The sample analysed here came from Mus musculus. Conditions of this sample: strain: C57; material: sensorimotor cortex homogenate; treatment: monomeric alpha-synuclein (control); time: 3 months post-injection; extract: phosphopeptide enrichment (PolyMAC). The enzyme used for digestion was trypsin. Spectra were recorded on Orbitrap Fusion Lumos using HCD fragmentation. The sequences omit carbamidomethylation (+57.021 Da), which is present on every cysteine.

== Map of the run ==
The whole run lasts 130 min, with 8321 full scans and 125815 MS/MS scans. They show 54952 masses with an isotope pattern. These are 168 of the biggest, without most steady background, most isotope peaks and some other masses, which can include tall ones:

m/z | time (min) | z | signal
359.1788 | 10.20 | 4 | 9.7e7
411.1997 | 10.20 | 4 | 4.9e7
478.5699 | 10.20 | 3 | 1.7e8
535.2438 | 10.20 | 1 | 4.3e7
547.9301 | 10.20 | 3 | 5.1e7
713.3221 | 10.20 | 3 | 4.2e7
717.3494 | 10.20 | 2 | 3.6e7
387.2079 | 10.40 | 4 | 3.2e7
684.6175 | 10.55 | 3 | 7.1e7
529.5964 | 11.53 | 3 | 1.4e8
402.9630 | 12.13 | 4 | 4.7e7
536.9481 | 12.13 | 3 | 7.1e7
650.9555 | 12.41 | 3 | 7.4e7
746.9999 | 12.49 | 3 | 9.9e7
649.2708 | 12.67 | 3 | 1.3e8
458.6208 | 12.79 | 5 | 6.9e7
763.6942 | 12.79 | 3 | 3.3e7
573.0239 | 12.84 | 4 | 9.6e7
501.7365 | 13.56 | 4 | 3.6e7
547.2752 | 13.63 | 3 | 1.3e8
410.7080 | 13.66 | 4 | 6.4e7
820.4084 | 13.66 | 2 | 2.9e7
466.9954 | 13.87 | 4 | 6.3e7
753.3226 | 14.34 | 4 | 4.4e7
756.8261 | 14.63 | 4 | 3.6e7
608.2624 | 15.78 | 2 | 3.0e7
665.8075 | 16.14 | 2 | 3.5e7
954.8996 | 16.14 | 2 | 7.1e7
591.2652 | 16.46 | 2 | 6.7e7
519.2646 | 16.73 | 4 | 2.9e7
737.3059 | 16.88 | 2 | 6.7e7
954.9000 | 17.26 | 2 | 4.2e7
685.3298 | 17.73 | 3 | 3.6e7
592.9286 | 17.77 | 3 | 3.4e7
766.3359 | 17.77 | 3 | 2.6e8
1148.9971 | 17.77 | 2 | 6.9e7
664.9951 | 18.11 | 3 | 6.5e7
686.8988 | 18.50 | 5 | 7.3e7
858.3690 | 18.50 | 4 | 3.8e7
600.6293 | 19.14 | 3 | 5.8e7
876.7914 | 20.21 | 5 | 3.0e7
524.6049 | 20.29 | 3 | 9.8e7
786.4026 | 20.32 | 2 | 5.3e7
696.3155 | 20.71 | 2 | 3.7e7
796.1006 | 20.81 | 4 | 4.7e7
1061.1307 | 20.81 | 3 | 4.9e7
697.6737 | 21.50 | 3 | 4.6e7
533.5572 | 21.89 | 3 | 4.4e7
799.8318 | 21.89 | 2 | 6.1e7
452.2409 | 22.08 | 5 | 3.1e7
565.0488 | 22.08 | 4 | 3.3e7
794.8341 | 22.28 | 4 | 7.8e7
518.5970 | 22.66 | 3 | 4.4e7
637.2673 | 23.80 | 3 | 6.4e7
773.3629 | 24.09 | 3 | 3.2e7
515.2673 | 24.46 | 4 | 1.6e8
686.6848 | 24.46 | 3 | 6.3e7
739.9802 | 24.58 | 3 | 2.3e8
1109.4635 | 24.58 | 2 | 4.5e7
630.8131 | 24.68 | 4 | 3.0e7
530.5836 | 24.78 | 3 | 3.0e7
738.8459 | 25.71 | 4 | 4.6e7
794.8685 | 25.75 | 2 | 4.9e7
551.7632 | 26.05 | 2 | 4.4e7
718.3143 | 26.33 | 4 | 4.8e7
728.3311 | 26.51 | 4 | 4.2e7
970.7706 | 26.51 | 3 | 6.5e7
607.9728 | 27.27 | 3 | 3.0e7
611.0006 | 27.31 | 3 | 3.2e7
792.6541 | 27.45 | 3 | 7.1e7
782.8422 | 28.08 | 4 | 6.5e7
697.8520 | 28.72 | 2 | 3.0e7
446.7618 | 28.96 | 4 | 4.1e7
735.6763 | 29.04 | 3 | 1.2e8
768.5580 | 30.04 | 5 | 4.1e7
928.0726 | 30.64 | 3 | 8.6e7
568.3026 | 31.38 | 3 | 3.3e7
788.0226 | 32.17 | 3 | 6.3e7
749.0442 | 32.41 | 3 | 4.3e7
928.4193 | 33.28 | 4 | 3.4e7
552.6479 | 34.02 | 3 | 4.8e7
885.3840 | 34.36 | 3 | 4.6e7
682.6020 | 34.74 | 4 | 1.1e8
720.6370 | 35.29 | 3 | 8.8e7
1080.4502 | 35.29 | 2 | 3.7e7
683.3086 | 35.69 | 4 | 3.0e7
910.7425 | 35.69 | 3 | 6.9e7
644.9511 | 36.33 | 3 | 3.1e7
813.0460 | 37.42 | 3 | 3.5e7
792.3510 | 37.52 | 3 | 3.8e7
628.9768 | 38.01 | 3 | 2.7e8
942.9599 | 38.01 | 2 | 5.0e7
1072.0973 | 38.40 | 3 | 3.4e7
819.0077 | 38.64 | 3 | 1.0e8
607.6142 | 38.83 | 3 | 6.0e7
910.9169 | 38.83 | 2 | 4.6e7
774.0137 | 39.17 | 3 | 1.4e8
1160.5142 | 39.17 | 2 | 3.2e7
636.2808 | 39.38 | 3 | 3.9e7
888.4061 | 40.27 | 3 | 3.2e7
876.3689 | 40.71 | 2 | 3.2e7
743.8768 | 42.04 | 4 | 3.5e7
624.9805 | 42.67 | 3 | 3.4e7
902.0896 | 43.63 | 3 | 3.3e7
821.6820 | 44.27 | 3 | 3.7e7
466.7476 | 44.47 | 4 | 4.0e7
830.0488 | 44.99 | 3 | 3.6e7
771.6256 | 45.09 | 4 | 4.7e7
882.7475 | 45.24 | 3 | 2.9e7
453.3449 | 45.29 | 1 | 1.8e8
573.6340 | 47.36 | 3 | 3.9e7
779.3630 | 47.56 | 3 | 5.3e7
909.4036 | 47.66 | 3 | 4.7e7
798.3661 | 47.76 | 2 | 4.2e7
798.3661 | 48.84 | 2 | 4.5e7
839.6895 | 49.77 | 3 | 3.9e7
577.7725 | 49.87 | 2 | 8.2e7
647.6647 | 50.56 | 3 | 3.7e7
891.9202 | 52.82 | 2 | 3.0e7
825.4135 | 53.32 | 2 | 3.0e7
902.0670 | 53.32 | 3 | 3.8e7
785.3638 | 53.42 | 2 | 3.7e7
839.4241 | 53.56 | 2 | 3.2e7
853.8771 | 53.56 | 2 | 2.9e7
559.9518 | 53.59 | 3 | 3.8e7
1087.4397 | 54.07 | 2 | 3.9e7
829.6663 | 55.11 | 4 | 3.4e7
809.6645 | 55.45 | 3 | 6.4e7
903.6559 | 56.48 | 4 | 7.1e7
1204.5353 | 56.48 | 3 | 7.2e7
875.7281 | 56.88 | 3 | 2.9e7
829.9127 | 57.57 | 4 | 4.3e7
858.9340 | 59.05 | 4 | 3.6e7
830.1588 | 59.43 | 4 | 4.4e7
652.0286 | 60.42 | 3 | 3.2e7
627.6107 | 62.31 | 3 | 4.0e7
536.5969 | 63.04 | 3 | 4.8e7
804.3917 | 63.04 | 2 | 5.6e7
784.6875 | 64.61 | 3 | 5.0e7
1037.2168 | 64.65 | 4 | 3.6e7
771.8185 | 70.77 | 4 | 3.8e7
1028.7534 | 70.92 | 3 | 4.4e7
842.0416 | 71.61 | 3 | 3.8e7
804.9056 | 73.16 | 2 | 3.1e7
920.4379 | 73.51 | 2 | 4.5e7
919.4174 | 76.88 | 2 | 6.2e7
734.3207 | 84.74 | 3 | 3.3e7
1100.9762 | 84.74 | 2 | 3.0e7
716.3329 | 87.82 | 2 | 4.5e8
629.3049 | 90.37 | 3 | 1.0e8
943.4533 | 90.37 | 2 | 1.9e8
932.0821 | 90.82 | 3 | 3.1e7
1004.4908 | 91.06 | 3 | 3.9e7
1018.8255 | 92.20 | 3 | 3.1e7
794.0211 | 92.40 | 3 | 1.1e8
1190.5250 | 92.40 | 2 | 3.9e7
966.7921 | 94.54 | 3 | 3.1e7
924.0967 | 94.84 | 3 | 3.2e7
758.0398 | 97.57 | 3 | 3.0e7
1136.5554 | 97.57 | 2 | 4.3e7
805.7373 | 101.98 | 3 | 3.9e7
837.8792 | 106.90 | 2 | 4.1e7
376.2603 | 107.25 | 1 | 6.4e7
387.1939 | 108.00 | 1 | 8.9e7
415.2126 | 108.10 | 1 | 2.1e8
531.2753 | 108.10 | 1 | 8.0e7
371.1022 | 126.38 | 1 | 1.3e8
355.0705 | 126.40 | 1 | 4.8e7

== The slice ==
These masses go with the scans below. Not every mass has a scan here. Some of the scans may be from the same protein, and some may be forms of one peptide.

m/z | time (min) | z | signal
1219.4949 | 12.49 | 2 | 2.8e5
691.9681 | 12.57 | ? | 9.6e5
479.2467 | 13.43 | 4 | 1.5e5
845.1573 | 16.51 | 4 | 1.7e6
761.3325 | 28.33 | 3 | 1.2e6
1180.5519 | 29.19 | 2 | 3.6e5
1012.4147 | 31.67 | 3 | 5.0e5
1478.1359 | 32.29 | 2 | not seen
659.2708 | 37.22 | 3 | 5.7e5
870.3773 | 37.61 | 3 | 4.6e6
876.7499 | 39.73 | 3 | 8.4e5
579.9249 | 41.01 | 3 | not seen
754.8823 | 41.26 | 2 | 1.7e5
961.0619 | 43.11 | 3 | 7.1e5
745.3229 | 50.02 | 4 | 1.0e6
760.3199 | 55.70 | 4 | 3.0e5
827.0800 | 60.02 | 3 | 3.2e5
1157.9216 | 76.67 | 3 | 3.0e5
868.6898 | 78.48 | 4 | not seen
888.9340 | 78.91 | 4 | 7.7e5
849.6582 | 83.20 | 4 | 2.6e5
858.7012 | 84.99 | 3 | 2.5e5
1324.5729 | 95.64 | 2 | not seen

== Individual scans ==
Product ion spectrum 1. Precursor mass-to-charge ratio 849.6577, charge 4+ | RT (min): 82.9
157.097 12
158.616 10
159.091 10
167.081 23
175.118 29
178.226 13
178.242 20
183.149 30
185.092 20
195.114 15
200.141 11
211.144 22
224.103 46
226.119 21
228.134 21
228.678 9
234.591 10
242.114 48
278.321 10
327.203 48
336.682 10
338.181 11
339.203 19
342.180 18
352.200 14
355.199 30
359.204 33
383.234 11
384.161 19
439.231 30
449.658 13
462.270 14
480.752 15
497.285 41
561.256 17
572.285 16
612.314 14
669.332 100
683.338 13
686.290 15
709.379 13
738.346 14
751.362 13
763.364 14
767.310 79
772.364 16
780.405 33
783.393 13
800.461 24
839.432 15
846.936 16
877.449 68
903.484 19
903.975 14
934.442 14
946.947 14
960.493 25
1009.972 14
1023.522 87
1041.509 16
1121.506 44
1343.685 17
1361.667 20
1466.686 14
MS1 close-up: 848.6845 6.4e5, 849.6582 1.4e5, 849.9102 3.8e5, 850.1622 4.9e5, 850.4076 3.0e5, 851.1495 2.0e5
Ion assignments: 175.12 (y1), 359.20 (y3), 767.31 (y7), 384.16 (y7²⁺), 1121.51 (y11), 561.26 (y11²⁺), 738.35 (y15²⁺), 228.13 (b2), 342.18 (b3), 572.29 (y6-H3PO4), 669.33 (y7-H3PO4), 839.43 (y9-H3PO4), 1023.52 (y11-H3PO4), 1361.67 (b14-H3PO4), 960.49 (b20-H3PO4²⁺), 200.14 (a2), 224.10 (PSG-H2O internal), 242.11 (PSG internal), 338.18 (SHL internal), 355.20 (GLPS internal), 462.27 (PPPGL internal)
Best match: LNNLS[Phospho]PASHLASSSPPPGLPSGLPSGLPSGS[Phospho]PSR
Probability correct: 45%
Close rivals: LNNLS[Phospho]PASHLASSSPPPGLPSGLPSGLPS[Phospho]GSPSR (confidence 10%); LNNLSPASHLASSS[Phospho]PPPGLPSGLPSGLPSGS[Phospho]PSR (confidence 10%); LNNLSPAS[Phospho]HLASSSPPPGLPSGLPSGLPSGS[Phospho]PSR (confidence 5%)
The peaks do not settle the modification site.

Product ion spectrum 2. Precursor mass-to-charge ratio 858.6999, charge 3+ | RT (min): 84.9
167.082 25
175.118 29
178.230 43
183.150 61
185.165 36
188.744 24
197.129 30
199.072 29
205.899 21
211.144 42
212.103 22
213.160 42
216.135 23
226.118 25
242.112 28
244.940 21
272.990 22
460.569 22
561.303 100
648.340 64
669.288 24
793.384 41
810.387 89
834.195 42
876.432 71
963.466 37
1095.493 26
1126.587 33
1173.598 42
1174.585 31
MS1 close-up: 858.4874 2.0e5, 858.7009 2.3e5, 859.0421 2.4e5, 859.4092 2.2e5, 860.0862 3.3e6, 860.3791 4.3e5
Ion assignments: 561.30 (y5), 648.34 (y6), 876.43 (y8), 963.47 (y9), 1173.60 (y11)
Best match: Y[Phospho]AYFN[Deamidated]GCSSPTAPLSPMSPPGYK via the M+1 peak
Probability correct: 20%
Close rivals: YAYFNGCSS[Phospho]PTAPLSPMSPPGYK via the M+2 peak (confidence 20%); YAY[Phospho]FNGCSSPTAPLSPMSPPGYK via the M+2 peak (confidence 10%); YAYFNGCS[Phospho]SPTAPLSPMSPPGYK via the M+2 peak (confidence 5%)

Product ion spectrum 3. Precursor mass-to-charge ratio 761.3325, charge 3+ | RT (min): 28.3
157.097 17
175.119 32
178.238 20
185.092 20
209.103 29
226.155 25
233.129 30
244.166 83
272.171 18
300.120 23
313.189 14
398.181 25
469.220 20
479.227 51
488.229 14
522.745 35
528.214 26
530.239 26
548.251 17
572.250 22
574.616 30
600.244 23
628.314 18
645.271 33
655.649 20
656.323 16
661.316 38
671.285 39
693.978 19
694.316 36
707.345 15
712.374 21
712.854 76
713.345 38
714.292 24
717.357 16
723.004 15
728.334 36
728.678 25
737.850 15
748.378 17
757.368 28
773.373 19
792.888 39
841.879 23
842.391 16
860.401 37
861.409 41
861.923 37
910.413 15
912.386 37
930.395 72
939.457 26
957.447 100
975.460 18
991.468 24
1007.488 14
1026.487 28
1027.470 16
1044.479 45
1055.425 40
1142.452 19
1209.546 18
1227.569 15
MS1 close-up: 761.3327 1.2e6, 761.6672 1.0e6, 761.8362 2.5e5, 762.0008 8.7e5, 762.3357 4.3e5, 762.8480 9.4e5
Ion assignments: 244.17 (y2), 1055.43 (y9), 528.21 (y9²⁺), 1142.45 (y10), 841.88 (y16²⁺), 910.41 (y17²⁺), 693.98 (y19³⁺), 300.12 (b3), 600.24 (b5), 671.29 (b6), 930.40 (b9), 1227.57 (b12), 226.16 (y2-H2O), 313.19 (y3-H3PO4), 157.10 (y3-H3PO4²⁺), 530.24 (y5-H3PO4), 645.27 (y6-H3PO4), 773.37 (y7-H3PO4), 860.40 (y8-H3PO4), 957.45 (y9-H3PO4), 479.23 (y9-H3PO4²⁺), 1044.48 (y10-H3PO4), 522.75 (y10-H3PO4²⁺), 656.32 (y13-H3PO4²⁺), 757.37 (y15-H3PO4²⁺), 792.89 (y16-H3PO4²⁺), 861.41 (y17-H3PO4²⁺), 991.47 (y19-H3PO4²⁺), 912.39 (b9-H2O), 1209.55 (b12-H2O), 572.25 (a5), 728.68 (parent-H3PO4³⁺), 185.09 (SP internal), 209.10 (HA internal), 398.18 (PYH internal), 469.22 (PYHA internal), 694.32 (y19³⁺ 13C)
Best match: SDPYHATTGPLSPSKDCGS[Phospho]PK
Probability correct: 99%

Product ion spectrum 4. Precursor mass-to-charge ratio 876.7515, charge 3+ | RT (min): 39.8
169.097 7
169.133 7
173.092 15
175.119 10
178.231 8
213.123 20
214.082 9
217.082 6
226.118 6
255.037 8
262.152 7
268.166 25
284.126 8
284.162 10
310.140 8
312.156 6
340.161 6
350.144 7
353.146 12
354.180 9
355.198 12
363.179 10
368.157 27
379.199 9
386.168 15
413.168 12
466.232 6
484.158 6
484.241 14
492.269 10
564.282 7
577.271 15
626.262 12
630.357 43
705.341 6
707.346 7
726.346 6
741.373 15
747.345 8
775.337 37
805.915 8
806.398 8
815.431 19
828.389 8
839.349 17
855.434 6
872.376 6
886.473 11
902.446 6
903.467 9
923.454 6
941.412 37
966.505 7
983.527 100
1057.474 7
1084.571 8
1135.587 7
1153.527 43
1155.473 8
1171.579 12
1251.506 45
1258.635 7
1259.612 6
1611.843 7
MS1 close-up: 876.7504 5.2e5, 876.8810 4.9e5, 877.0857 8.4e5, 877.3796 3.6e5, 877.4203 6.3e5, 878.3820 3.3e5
Ion assignments: 175.12 (y1), 262.15 (y2), 630.36 (y6), 815.43 (y8), 886.47 (y9), 983.53 (y10), 492.27 (y10²⁺), 1084.57 (y11), 1258.64 (y13), 805.92 (y17²⁺), 966.51 (y10-NH3), 214.08 (b3-H2O), 386.17 (b5-H3PO4), 726.35 (b9-H3PO4), 226.12 (PAG internal), 284.16 (PVS internal), 379.20 (PPPS internal)
Best match: SSGAT[Phospho]PVSGPPPPSASSTPAGQPTAVSR
Probability correct: 30%
Close rivals: S[Phospho]SGATPVSGPPPPSASSTPAGQPTAVSR (confidence 30%); SS[Phospho]GATPVSGPPPPSASSTPAGQPTAVSR (confidence 15%); SSGATPVS[Phospho]GPPPPSASSTPAGQPTAVSR (confidence 10%)
The peaks do not settle the modification site.

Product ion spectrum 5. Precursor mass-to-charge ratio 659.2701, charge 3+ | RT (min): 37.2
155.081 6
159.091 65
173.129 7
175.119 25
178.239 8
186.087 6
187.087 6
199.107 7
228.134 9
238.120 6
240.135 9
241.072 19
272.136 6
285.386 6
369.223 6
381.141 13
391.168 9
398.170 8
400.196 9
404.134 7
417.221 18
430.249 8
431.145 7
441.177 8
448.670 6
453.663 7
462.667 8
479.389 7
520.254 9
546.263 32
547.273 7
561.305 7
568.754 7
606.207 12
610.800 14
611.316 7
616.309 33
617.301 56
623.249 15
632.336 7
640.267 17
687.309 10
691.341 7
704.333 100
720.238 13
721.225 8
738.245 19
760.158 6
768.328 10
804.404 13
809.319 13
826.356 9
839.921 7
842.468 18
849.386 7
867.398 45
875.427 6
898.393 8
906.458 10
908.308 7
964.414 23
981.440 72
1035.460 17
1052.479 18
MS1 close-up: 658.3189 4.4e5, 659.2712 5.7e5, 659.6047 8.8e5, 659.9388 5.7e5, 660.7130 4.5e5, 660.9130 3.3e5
Ion assignments: 175.12 (y1), 417.22 (y3), 546.26 (y4), 617.30 (y5), 704.33 (y6), 867.40 (y7), 981.44 (y8), 1052.48 (y9), 738.25 (b6), 272.14 (y2-NH3), 400.20 (y3-NH3), 687.31 (y6-NH3), 849.39 (y7-H2O), 964.41 (y8-NH3), 1035.46 (y9-NH3), 398.17 (b4-H3PO4), 640.27 (b6-H3PO4), 720.24 (b6-H2O), 721.23 (b6-NH3), 826.36 (b7-H3PO4), 186.09 (AN internal), 159.09 (W immonium)
Best match: QAS[Phospho]EQNWANYSAEQNR
Probability correct: 99%

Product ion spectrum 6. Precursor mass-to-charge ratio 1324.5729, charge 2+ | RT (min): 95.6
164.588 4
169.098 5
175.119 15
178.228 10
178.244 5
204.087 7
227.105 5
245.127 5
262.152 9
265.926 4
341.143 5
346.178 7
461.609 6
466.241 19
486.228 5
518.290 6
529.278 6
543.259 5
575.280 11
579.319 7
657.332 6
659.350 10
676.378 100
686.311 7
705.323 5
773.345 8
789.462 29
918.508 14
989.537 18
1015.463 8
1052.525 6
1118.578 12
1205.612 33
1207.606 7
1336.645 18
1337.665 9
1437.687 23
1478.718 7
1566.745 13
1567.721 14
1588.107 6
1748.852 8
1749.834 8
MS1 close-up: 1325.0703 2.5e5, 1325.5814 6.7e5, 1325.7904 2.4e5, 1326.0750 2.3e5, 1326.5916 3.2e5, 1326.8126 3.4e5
Ion assignments: 175.12 (y1), 262.15 (y2), 466.24 (y4), 579.32 (y5), 676.38 (y6), 789.46 (y7), 918.51 (y8), 989.54 (y9), 1118.58 (y10), 1205.61 (y11), 1336.65 (y12), 1437.69 (y13), 1566.75 (y14), 245.13 (y2-NH3), 659.35 (y6-NH3), 1748.85 (y16-H3PO4), 1015.46 (y18-NH3²⁺), 346.18 (b3-H2O), 575.28 (b6-H3PO4)
Best match: LSYAS[Phospho]AES[Phospho]LETMSEAELPLGFSR
Probability correct: 50%
Close rivals: LS[Phospho]YASAES[Phospho]LETMSEAELPLGFSR (confidence 45%)
The peaks do not settle the modification site.

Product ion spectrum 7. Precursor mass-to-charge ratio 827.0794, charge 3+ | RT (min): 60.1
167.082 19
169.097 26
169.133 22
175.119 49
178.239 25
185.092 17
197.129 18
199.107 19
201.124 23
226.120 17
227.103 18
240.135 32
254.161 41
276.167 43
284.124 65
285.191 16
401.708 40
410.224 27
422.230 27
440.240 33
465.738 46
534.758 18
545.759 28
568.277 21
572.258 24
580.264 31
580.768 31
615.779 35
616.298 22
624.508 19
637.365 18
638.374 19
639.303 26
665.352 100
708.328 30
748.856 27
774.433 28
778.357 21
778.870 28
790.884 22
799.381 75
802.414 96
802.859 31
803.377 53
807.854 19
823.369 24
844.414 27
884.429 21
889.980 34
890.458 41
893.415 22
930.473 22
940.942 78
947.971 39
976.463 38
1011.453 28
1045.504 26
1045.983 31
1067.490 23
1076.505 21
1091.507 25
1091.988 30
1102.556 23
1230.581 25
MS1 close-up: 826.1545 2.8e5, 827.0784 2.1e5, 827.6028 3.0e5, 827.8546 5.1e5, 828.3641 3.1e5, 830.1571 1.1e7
Ion assignments: -
Best match: unidentified

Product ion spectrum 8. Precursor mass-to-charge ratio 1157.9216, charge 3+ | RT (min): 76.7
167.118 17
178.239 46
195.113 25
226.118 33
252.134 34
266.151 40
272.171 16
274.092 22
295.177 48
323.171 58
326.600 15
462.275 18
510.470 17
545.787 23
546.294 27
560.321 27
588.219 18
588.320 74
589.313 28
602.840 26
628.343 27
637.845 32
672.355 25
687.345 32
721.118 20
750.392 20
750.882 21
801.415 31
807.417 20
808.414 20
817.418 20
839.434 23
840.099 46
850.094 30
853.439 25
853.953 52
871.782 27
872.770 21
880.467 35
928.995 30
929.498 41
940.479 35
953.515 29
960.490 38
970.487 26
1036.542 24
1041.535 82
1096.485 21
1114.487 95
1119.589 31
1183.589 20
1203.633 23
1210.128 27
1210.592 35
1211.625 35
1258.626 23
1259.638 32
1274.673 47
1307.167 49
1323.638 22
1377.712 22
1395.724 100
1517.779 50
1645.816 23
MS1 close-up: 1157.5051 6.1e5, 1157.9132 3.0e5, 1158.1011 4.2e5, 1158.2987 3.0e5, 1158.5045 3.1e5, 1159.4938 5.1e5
Ion assignments: 252.13 (y5²⁺), 687.35 (y7), 1041.54 (y11), 1211.63 (y13), 1395.72 (y15), 880.47 (y19²⁺), 929.00 (y20²⁺), 953.52 (b9), 545.79 (b10²⁺), 1274.67 (b12), 637.85 (b12²⁺), 839.43 (y9-H2O), 1377.71 (y15-H2O), 672.36 (b13-H2O²⁺), 1517.78 (b15-H3PO4), 929.50 (y20²⁺ 13C)
Best match: RLNNLSPASHLASSS[Phospho]PPPGLPSGLPSGLPSGSPSR
Probability correct: 40%
Close rivals: RLNNLSPASHLAS[Phospho]SSPPPGLPSGLPSGLPSGSPSR (confidence 35%); RLNNLSPASHLASS[Phospho]SPPPGLPSGLPSGLPSGSPSR (confidence 10%)
The peaks do not settle the modification site.

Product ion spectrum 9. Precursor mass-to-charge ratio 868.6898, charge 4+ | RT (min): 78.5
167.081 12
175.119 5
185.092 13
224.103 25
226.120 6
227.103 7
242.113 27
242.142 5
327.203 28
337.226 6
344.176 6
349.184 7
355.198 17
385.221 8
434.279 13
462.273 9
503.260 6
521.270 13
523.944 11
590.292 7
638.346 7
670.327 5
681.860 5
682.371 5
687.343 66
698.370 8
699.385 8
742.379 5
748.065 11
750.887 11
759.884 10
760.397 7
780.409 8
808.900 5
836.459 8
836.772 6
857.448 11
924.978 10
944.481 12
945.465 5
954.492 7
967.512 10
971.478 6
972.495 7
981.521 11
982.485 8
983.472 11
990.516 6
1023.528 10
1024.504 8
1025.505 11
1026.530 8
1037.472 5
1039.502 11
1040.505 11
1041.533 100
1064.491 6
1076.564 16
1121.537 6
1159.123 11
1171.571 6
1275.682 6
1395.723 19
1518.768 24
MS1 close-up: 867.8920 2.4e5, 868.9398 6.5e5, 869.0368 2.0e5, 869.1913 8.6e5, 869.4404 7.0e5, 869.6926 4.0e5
Ion assignments: 175.12 (y1), 503.26 (y5), 590.29 (y6), 687.34 (y7), 344.18 (y7²⁺), 857.45 (y9), 944.48 (y10), 1041.53 (y11), 521.27 (y11²⁺), 1395.72 (y15), 698.37 (y15²⁺), 982.49 (b19²⁺), 990.52 (b30³⁺), 670.33 (y7-NH3), 1023.53 (y11-H2O), 1024.50 (y11-NH3), 945.47 (b18-NH3²⁺), 224.10 (PSG-H2O internal), 242.11 (PSG internal), 355.20 (GLPS internal), 462.27 (PPPGL internal)
Best match: RLNNLS[Phospho]PASHLASSSPPPGLPSGLPSGLPSGSPSR
Probability correct: 65%
Close rivals: RLNNLSPASHLASSS[Phospho]PPPGLPSGLPSGLPSGSPSR (confidence 10%); RLNNLSPAS[Phospho]HLASSSPPPGLPSGLPSGLPSGSPSR (confidence 5%)
The peaks do not settle the modification site.

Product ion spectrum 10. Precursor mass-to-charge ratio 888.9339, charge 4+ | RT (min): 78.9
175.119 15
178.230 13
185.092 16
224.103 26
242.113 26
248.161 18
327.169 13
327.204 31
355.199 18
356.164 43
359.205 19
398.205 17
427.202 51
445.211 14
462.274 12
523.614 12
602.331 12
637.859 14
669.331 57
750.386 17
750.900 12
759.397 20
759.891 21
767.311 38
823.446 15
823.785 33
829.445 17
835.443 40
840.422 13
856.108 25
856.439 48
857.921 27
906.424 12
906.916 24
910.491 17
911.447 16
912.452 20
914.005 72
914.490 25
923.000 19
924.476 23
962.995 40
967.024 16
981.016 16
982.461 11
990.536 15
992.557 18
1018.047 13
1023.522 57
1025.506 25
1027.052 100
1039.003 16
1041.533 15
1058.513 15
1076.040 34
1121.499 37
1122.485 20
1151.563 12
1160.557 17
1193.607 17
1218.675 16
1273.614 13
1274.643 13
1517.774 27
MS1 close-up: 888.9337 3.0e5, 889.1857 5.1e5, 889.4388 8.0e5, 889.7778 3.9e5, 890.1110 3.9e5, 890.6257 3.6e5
Ion assignments: 175.12 (y1), 359.21 (y3), 767.31 (y7), 1121.50 (y11), 602.33 (b11²⁺), 637.86 (b12²⁺), 982.46 (b19²⁺), 1039.00 (b20²⁺), 669.33 (y7-H3PO4), 1023.52 (y11-H3PO4), 1193.61 (y13-H3PO4), 1273.61 (y13-H2O), 911.45 (y19-H2O²⁺), 1517.77 (b15-H3PO4), 759.40 (b15-H3PO4²⁺), 856.44 (b17-H3PO4²⁺), 224.10 (PSG-H2O internal), 242.11 (PSG internal), 355.20 (GLPS internal), 462.27 (PPPGL internal)
Best match: RLNNLSPASHLASSS[Phospho]PPPGLPSGLPSGLPSGS[Phospho]PSR via the M+1 peak
Probability correct: 40%
Close rivals: RLNNLSPASHLAS[Phospho]SSPPPGLPSGLPSGLPSGS[Phospho]PSR via the M+1 peak (confidence 15%); RLNNLSPASHLASS[Phospho]SPPPGLPSGLPSGLPSGS[Phospho]PSR via the M+1 peak (confidence 10%); RLNNLS[Phospho]PASHLASSSPPPGLPSGLPSGLPSGS[Phospho]PSR via the M+1 peak (confidence 10%)
The peaks do not settle the modification site.

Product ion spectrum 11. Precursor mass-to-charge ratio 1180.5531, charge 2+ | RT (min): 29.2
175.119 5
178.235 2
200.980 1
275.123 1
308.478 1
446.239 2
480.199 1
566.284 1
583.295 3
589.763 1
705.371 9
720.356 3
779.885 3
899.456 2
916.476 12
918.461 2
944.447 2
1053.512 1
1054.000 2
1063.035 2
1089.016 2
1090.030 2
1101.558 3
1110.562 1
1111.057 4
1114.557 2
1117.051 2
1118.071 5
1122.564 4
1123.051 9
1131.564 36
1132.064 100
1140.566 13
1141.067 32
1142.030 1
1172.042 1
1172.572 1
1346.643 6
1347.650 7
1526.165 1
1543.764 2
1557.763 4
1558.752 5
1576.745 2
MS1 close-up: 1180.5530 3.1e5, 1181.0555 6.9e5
Ion assignments: 175.12 (y1), 446.24 (y4), 583.30 (y5), 720.36 (y6), 916.48 (y8), 705.37 (b7), 1557.76 (y15-H3PO4), 566.28 (b11-H2O²⁺), 1346.64 (b14-H3PO4), 1131.56 (parent-H3PO4²⁺), 1172.04 (parent-NH3²⁺), 1347.65 (b14-H3PO4 13C)
Best match: LSYAGGRPPSYAGS[Phospho]PVHHAAER
Probability correct: 55%
Close rivals: LSYAGGRPPS[Phospho]YAGSPVHHAAER (confidence 30%)
The peaks do not settle the modification site.

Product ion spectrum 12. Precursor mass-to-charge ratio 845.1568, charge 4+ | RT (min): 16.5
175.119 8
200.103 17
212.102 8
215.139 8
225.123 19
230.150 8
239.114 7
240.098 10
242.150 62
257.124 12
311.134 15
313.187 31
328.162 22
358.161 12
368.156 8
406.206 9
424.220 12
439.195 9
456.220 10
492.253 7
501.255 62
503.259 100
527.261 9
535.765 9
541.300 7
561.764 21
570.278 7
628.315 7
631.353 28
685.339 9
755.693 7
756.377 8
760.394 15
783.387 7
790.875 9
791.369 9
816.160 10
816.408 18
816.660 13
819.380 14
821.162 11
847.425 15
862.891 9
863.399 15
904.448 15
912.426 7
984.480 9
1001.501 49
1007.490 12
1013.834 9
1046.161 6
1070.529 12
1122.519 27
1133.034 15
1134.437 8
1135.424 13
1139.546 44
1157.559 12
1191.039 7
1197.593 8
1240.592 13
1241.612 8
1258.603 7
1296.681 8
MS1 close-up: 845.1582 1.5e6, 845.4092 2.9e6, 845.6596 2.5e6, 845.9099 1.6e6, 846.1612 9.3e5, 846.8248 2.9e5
Ion assignments: 175.12 (y1), 406.21 (y4), 503.26 (y5), 631.35 (y6), 760.39 (y7), 847.43 (y8), 424.22 (y8²⁺), 904.45 (y9), 1001.50 (y10), 501.26 (y10²⁺), 1191.04 (y23²⁺), 1046.16 (y30³⁺), 242.15 (b2), 313.19 (b3), 984.48 (y10-NH3), 492.25 (y10-H2O²⁺), 1070.53 (y11-H3PO4), 535.77 (y11-H3PO4²⁺), 1157.56 (y12-H3PO4), 1258.60 (y13-H3PO4), 225.12 (b2-NH3), 200.10 (QA internal), 212.10 (PN internal), 230.15 (TK internal), 257.12 (QQ internal), 328.16 (QAQ internal), 456.22 (QAQQ internal), 541.30 (PSKEV internal)
Best match: IQAQQQATKPSKEVSGPNETSS[Phospho]PGSEKPSGSR
Probability correct: 90%

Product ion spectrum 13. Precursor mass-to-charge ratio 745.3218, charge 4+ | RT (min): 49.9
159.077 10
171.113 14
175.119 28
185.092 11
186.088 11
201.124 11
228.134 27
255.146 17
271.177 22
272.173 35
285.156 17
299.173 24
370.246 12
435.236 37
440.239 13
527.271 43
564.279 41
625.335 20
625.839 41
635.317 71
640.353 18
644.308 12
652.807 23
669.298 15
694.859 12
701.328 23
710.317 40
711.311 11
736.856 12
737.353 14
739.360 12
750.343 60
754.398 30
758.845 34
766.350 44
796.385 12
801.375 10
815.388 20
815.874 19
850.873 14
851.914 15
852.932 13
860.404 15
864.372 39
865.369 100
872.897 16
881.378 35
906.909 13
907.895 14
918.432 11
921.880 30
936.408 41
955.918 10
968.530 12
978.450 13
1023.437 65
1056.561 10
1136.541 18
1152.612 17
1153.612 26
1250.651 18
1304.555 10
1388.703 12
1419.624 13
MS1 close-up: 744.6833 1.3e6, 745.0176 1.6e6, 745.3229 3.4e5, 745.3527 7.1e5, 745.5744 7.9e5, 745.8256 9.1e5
Ion assignments: 175.12 (y1), 272.17 (y2), 435.24 (y3), 564.28 (y4), 635.32 (y5), 750.34 (y6), 865.37 (y7), 936.41 (y8), 1023.44 (y9), 669.30 (b7), 766.35 (b8), 881.38 (b9), 921.88 (b17²⁺), 255.15 (y2-NH3), 1419.62 (b14-H3PO4), 710.32 (b14-H3PO4²⁺), 758.85 (b15-H3PO4²⁺), 872.90 (b17-H3PO4²⁺), 185.09 (a2), 159.08 (SA internal), 201.12 (LS internal)
Best match: DPGGRGEPDPERSS[Phospho]PPMLSADDAEYPR
Probability correct: 75%
Close rivals: DPGGRGEPDPERS[Phospho]SPPMLSADDAEYPR (confidence 20%)
The peaks do not settle the modification site.

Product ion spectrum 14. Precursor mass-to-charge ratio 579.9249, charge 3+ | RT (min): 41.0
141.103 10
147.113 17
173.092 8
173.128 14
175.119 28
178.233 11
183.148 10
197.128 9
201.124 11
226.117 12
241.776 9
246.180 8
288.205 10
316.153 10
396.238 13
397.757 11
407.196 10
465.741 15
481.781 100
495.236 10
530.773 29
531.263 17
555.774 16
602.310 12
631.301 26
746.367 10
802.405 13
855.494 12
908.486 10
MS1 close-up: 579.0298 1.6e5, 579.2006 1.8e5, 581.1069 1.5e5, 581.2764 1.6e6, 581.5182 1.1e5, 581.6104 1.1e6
Ion assignments: 175.12 (y1), 173.09 (b3²⁺), 631.30 (b6), 316.15 (b6²⁺)
Best match: MRGSQAGGGMS[Phospho]SFKTR
Probability correct: 20%
Close rivals: MRGSQAGGGMSS[Phospho]FKTR (confidence 20%)
The peaks do not settle the modification site.

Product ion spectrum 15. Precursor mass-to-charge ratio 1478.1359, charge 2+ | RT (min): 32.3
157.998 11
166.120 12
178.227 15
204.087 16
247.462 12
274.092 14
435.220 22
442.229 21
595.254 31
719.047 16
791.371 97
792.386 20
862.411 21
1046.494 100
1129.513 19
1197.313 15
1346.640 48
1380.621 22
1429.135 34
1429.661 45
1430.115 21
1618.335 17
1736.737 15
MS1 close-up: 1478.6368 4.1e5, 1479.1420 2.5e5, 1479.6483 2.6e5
Ion assignments: 435.22 (y5), 595.25 (y6), 791.37 (y8), 862.41 (y9), 1046.49 (y11), 1346.64 (y15), 1429.14 (parent-H3PO4²⁺), 442.23 (PSEK internal)
Best match: GS[Phospho]EPETPSEKVEGSN[Deamidated]GAATPSAPVCGSGSK
Probability correct: 55%

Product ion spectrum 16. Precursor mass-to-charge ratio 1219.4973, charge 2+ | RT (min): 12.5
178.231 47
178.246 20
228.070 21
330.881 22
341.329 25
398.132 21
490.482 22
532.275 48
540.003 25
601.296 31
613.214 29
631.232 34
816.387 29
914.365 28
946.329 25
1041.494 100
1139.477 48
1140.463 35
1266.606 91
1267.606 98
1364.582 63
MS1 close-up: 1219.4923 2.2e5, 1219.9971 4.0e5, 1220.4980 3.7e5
Ion assignments: 532.28 (y5), 914.37 (y8), 1139.48 (y10), 1364.58 (y12), 631.23 (b7), 946.33 (b10), 601.30 (y6-H3PO4), 816.39 (y8-H3PO4), 1041.49 (y10-H3PO4), 1266.61 (y12-H3PO4), 398.13 (b5-H2O), 613.21 (b7-H2O), 1267.61 (y12-H3PO4 13C)
Best match: DGGGENTDEAQPQPQSQS[Phospho]PSSNK
Probability correct: 85%

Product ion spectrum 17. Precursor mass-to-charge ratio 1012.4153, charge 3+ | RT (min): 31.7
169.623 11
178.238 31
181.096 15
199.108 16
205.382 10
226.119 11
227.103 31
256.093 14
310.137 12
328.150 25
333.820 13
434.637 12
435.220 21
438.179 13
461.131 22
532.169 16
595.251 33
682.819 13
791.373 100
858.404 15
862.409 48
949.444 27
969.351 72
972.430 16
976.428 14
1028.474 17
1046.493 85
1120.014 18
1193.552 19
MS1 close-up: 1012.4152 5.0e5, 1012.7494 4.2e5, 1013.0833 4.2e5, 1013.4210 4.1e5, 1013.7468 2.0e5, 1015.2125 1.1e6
Ion assignments: 435.22 (y5), 595.25 (y6), 791.37 (y8), 862.41 (y9), 949.44 (y10), 1046.49 (y11), 1028.47 (y11-H2O), 256.09 (b3-H3PO4), 181.10 (TP-H2O internal), 199.11 (TP internal), 227.10 (EP internal)
Best match: GS[Phospho]EPET[Phospho]PSEKVEGSN[Deamidated]GAATPSAPVCGSGSK
Probability correct: 30%
Close rivals: GSEPET[Phospho]PSEKVEGSNGAAT[Phospho]PSAPVCGSGSK via the M+1 peak (confidence 10%)

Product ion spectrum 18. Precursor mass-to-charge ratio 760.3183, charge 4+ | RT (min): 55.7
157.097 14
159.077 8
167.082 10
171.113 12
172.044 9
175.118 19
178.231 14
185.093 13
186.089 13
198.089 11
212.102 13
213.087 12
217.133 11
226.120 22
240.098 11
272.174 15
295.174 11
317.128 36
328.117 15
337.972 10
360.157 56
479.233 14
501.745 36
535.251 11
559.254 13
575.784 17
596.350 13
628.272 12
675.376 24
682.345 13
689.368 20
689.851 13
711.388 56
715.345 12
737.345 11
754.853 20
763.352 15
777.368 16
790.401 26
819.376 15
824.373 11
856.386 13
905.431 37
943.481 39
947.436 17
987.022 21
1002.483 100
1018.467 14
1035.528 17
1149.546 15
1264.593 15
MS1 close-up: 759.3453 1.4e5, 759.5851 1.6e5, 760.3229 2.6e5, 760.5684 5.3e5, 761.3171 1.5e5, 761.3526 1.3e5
Ion assignments: 675.38 (y6), 790.40 (y7), 905.43 (y8), 1002.48 (y9), 501.75 (y9²⁺), 1149.55 (y10), 754.85 (y13²⁺), 317.13 (b3), 360.16 (PFD internal)
Best match: MGQAGS[Phospho]TIS[Phospho]NSHAQPFDFPDDSQNAKK
Probability correct: 20%
Close rivals: MGQAGS[Phospho]TISNS[Phospho]HAQPFDFPDDSQNAKK (confidence 20%); MGQAGSTIS[Phospho]NS[Phospho]HAQPFDFPDDSQNAKK (confidence 20%); MGQAGST[Phospho]ISNS[Phospho]HAQPFDFPDDSQNAKK (confidence 10%)
The peaks do not settle the modification site.

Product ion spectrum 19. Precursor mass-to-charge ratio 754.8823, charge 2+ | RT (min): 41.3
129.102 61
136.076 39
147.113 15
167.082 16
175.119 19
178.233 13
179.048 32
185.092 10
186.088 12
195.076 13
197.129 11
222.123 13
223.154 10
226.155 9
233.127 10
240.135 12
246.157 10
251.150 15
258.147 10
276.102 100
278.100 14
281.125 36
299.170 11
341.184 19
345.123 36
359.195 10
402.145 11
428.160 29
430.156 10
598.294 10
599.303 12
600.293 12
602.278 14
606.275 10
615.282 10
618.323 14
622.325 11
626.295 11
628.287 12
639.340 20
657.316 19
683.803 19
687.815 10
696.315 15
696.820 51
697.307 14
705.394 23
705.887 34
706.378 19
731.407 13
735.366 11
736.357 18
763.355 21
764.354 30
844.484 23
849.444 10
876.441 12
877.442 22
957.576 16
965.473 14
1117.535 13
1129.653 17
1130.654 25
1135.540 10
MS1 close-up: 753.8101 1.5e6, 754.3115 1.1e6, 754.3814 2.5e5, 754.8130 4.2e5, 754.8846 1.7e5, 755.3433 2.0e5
Ion assignments: 175.12 (y1), 246.16 (y2), 618.32 (y5), 731.41 (y6), 844.48 (y7), 957.58 (y8), 1129.65 (y10), 167.08 (b2-H3PO4), 281.13 (b3-H3PO4), 705.39 (parent-H3PO4²⁺), 1130.65 (y10 13C)
Best match: S[Phospho]PNTAILIKDEAR via the M+1 peak
Probability correct: 90%

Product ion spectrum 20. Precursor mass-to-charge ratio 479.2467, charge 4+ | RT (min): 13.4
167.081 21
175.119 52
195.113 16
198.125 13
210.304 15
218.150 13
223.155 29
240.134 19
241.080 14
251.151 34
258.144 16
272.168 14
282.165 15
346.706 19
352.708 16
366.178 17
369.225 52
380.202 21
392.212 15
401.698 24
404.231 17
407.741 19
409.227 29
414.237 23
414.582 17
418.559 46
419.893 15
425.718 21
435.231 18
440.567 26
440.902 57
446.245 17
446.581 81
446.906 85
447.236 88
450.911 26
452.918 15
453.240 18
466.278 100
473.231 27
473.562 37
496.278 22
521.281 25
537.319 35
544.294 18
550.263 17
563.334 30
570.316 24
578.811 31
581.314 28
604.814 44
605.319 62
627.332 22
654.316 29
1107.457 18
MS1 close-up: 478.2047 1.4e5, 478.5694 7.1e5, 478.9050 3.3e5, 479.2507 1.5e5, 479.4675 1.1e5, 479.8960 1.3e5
Ion assignments: 175.12 (y1), 272.17 (y2), 369.23 (y3), 466.28 (y4), 563.33 (y5), 282.17 (y5²⁺), 550.26 (b4), 578.81 (b10-H3PO4²⁺), 627.33 (b11-H3PO4²⁺)
Best match: YRTEKPSKS[Phospho]PPPPPPR
Probability correct: 65%
Close rivals: YRTEKPS[Phospho]KSPPPPPPR (confidence 25%)
The peaks do not settle the modification site.

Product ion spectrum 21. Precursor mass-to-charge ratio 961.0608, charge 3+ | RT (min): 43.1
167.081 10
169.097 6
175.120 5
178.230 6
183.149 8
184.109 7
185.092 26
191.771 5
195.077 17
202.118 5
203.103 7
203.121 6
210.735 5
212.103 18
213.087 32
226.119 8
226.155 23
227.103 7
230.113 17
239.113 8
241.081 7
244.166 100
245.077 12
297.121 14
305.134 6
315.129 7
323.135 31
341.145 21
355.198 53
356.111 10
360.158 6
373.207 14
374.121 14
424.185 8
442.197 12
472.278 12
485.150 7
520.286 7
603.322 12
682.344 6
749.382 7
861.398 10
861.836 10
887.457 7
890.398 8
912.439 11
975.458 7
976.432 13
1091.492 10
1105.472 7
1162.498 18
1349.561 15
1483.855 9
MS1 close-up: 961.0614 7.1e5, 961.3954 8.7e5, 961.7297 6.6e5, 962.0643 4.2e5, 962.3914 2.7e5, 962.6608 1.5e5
Ion assignments: 244.17 (y2), 373.21 (y3), 472.28 (y4), 603.32 (y5), 861.40 (y7), 976.43 (y8), 1105.47 (y9), 1349.56 (y11), 226.16 (y2-H2O), 355.20 (y3-H2O), 1162.50 (y20-H3PO4²⁺), 213.09 (b2-H2O), 341.15 (b3-H2O), 442.20 (b4-H2O), 203.10 (a2), 202.12 (TQ-CO internal), 212.10 (TQ-H2O internal), 227.10 (EP internal), 230.11 (TQ internal), 239.11 (TH internal), 245.08 (ED internal), 356.11 (EED-H2O internal), 360.16 (EMV internal), 374.12 (EED internal), 520.29 (PLATH internal)
Best match: ETQTPLATHQS[Phospho]EEDEEDEEMVEPK
Probability correct: 55%
Close rivals: ETQTPLAT[Phospho]HQSEEDEEDEEMVEPK (confidence 25%); ETQT[Phospho]PLATHQSEEDEEDEEMVEPK (confidence 5%)
The peaks do not settle the modification site.

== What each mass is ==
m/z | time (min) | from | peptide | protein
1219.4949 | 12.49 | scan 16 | DGGGENTDEAQPQPQSQS[Phospho]PSSNK | Ppp2r5d
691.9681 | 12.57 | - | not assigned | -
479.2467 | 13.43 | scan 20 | YRTEKPSKS[Phospho]PPPPPPR (site uncertain) | Srcin1
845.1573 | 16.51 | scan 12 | IQAQQQATKPSKEVSGPNETSS[Phospho]PGSEKPSGSR | Srcin1
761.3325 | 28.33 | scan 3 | SDPYHATTGPLSPSKDCGS[Phospho]PK | Gja1
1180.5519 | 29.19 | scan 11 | LSYAGGRPPSYAGS[Phospho]PVHHAAER (site uncertain) | Srcin1
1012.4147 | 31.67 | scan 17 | GS[Phospho]EPET[Phospho]PSEKVEGSN[Deamidated]GAATPSAPVCGSGSK (only a guess) | Srcin1, if the peptide is right
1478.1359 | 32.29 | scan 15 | GS[Phospho]EPETPSEKVEGSN[Deamidated]GAATPSAPVCGSGSK (uncertain) | Srcin1, if the peptide is right
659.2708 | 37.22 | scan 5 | QAS[Phospho]EQNWANYSAEQNR | Gja1
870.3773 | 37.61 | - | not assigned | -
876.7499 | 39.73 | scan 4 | SSGAT[Phospho]PVSGPPPPSASSTPAGQPTAVSR (site uncertain) | Srcin1
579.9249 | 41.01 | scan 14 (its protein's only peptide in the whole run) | MRGSQAGGGMS[Phospho]SFKTR (only a guess) | Svs5, if the peptide is right (rests on one peptide)
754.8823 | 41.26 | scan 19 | S[Phospho]PNTAILIKDEAR via the M+1 peak | Srcin1
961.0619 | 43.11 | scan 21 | ETQTPLATHQS[Phospho]EEDEEDEEMVEPK (site uncertain) | Dync1i1
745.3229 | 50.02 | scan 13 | DPGGRGEPDPERSS[Phospho]PPMLSADDAEYPR (site uncertain) | Srcin1
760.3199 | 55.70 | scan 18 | MGQAGS[Phospho]TIS[Phospho]NSHAQPFDFPDDSQNAKK (only a guess) | Gja1, if the peptide is right
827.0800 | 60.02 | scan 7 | not assigned | -
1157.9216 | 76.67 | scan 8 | RLNNLSPASHLASSS[Phospho]PPPGLPSGLPSGLPSGSPSR (site uncertain) | Srcin1
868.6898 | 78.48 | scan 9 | RLNNLS[Phospho]PASHLASSSPPPGLPSGLPSGLPSGSPSR (site uncertain) | Srcin1
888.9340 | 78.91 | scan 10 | RLNNLSPASHLASSS[Phospho]PPPGLPSGLPSGLPSGS[Phospho]PSR via the M+1 peak (only a guess) | Srcin1, if the peptide is right
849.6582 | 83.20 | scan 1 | LNNLS[Phospho]PASHLASSSPPPGLPSGLPSGLPSGS[Phospho]PSR (only a guess) | Srcin1, if the peptide is right
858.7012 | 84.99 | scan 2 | Y[Phospho]AYFN[Deamidated]GCSSPTAPLSPMSPPGYK via the M+1 peak (only a guess) | Gja1, if the peptide is right
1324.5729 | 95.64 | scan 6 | LSYAS[Phospho]AES[Phospho]LETMSEAELPLGFSR (site uncertain) | Srcin1

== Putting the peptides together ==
- Scans 3 and 5: 2 peptides of Gap junction alpha-1 protein (Gja1, P23242). These scans cover residues 244-264 and 304-319 of its 382 residues. Scans 2 and 18 may belong here too.
- Scans 4, 6, 8, 9, 11, 12, 13, 19 and 20: 8 peptides of SRC kinase signaling inhibitor 1 (Srcin1, Q9QWI6). These scans cover residues 34-60, 204-226, 293-305, 361-395, 398-419, 687-714, 1062-1077 and 1201-1232 of its 1250 residues. Scans 1, 10, 15 and 17 may belong here too.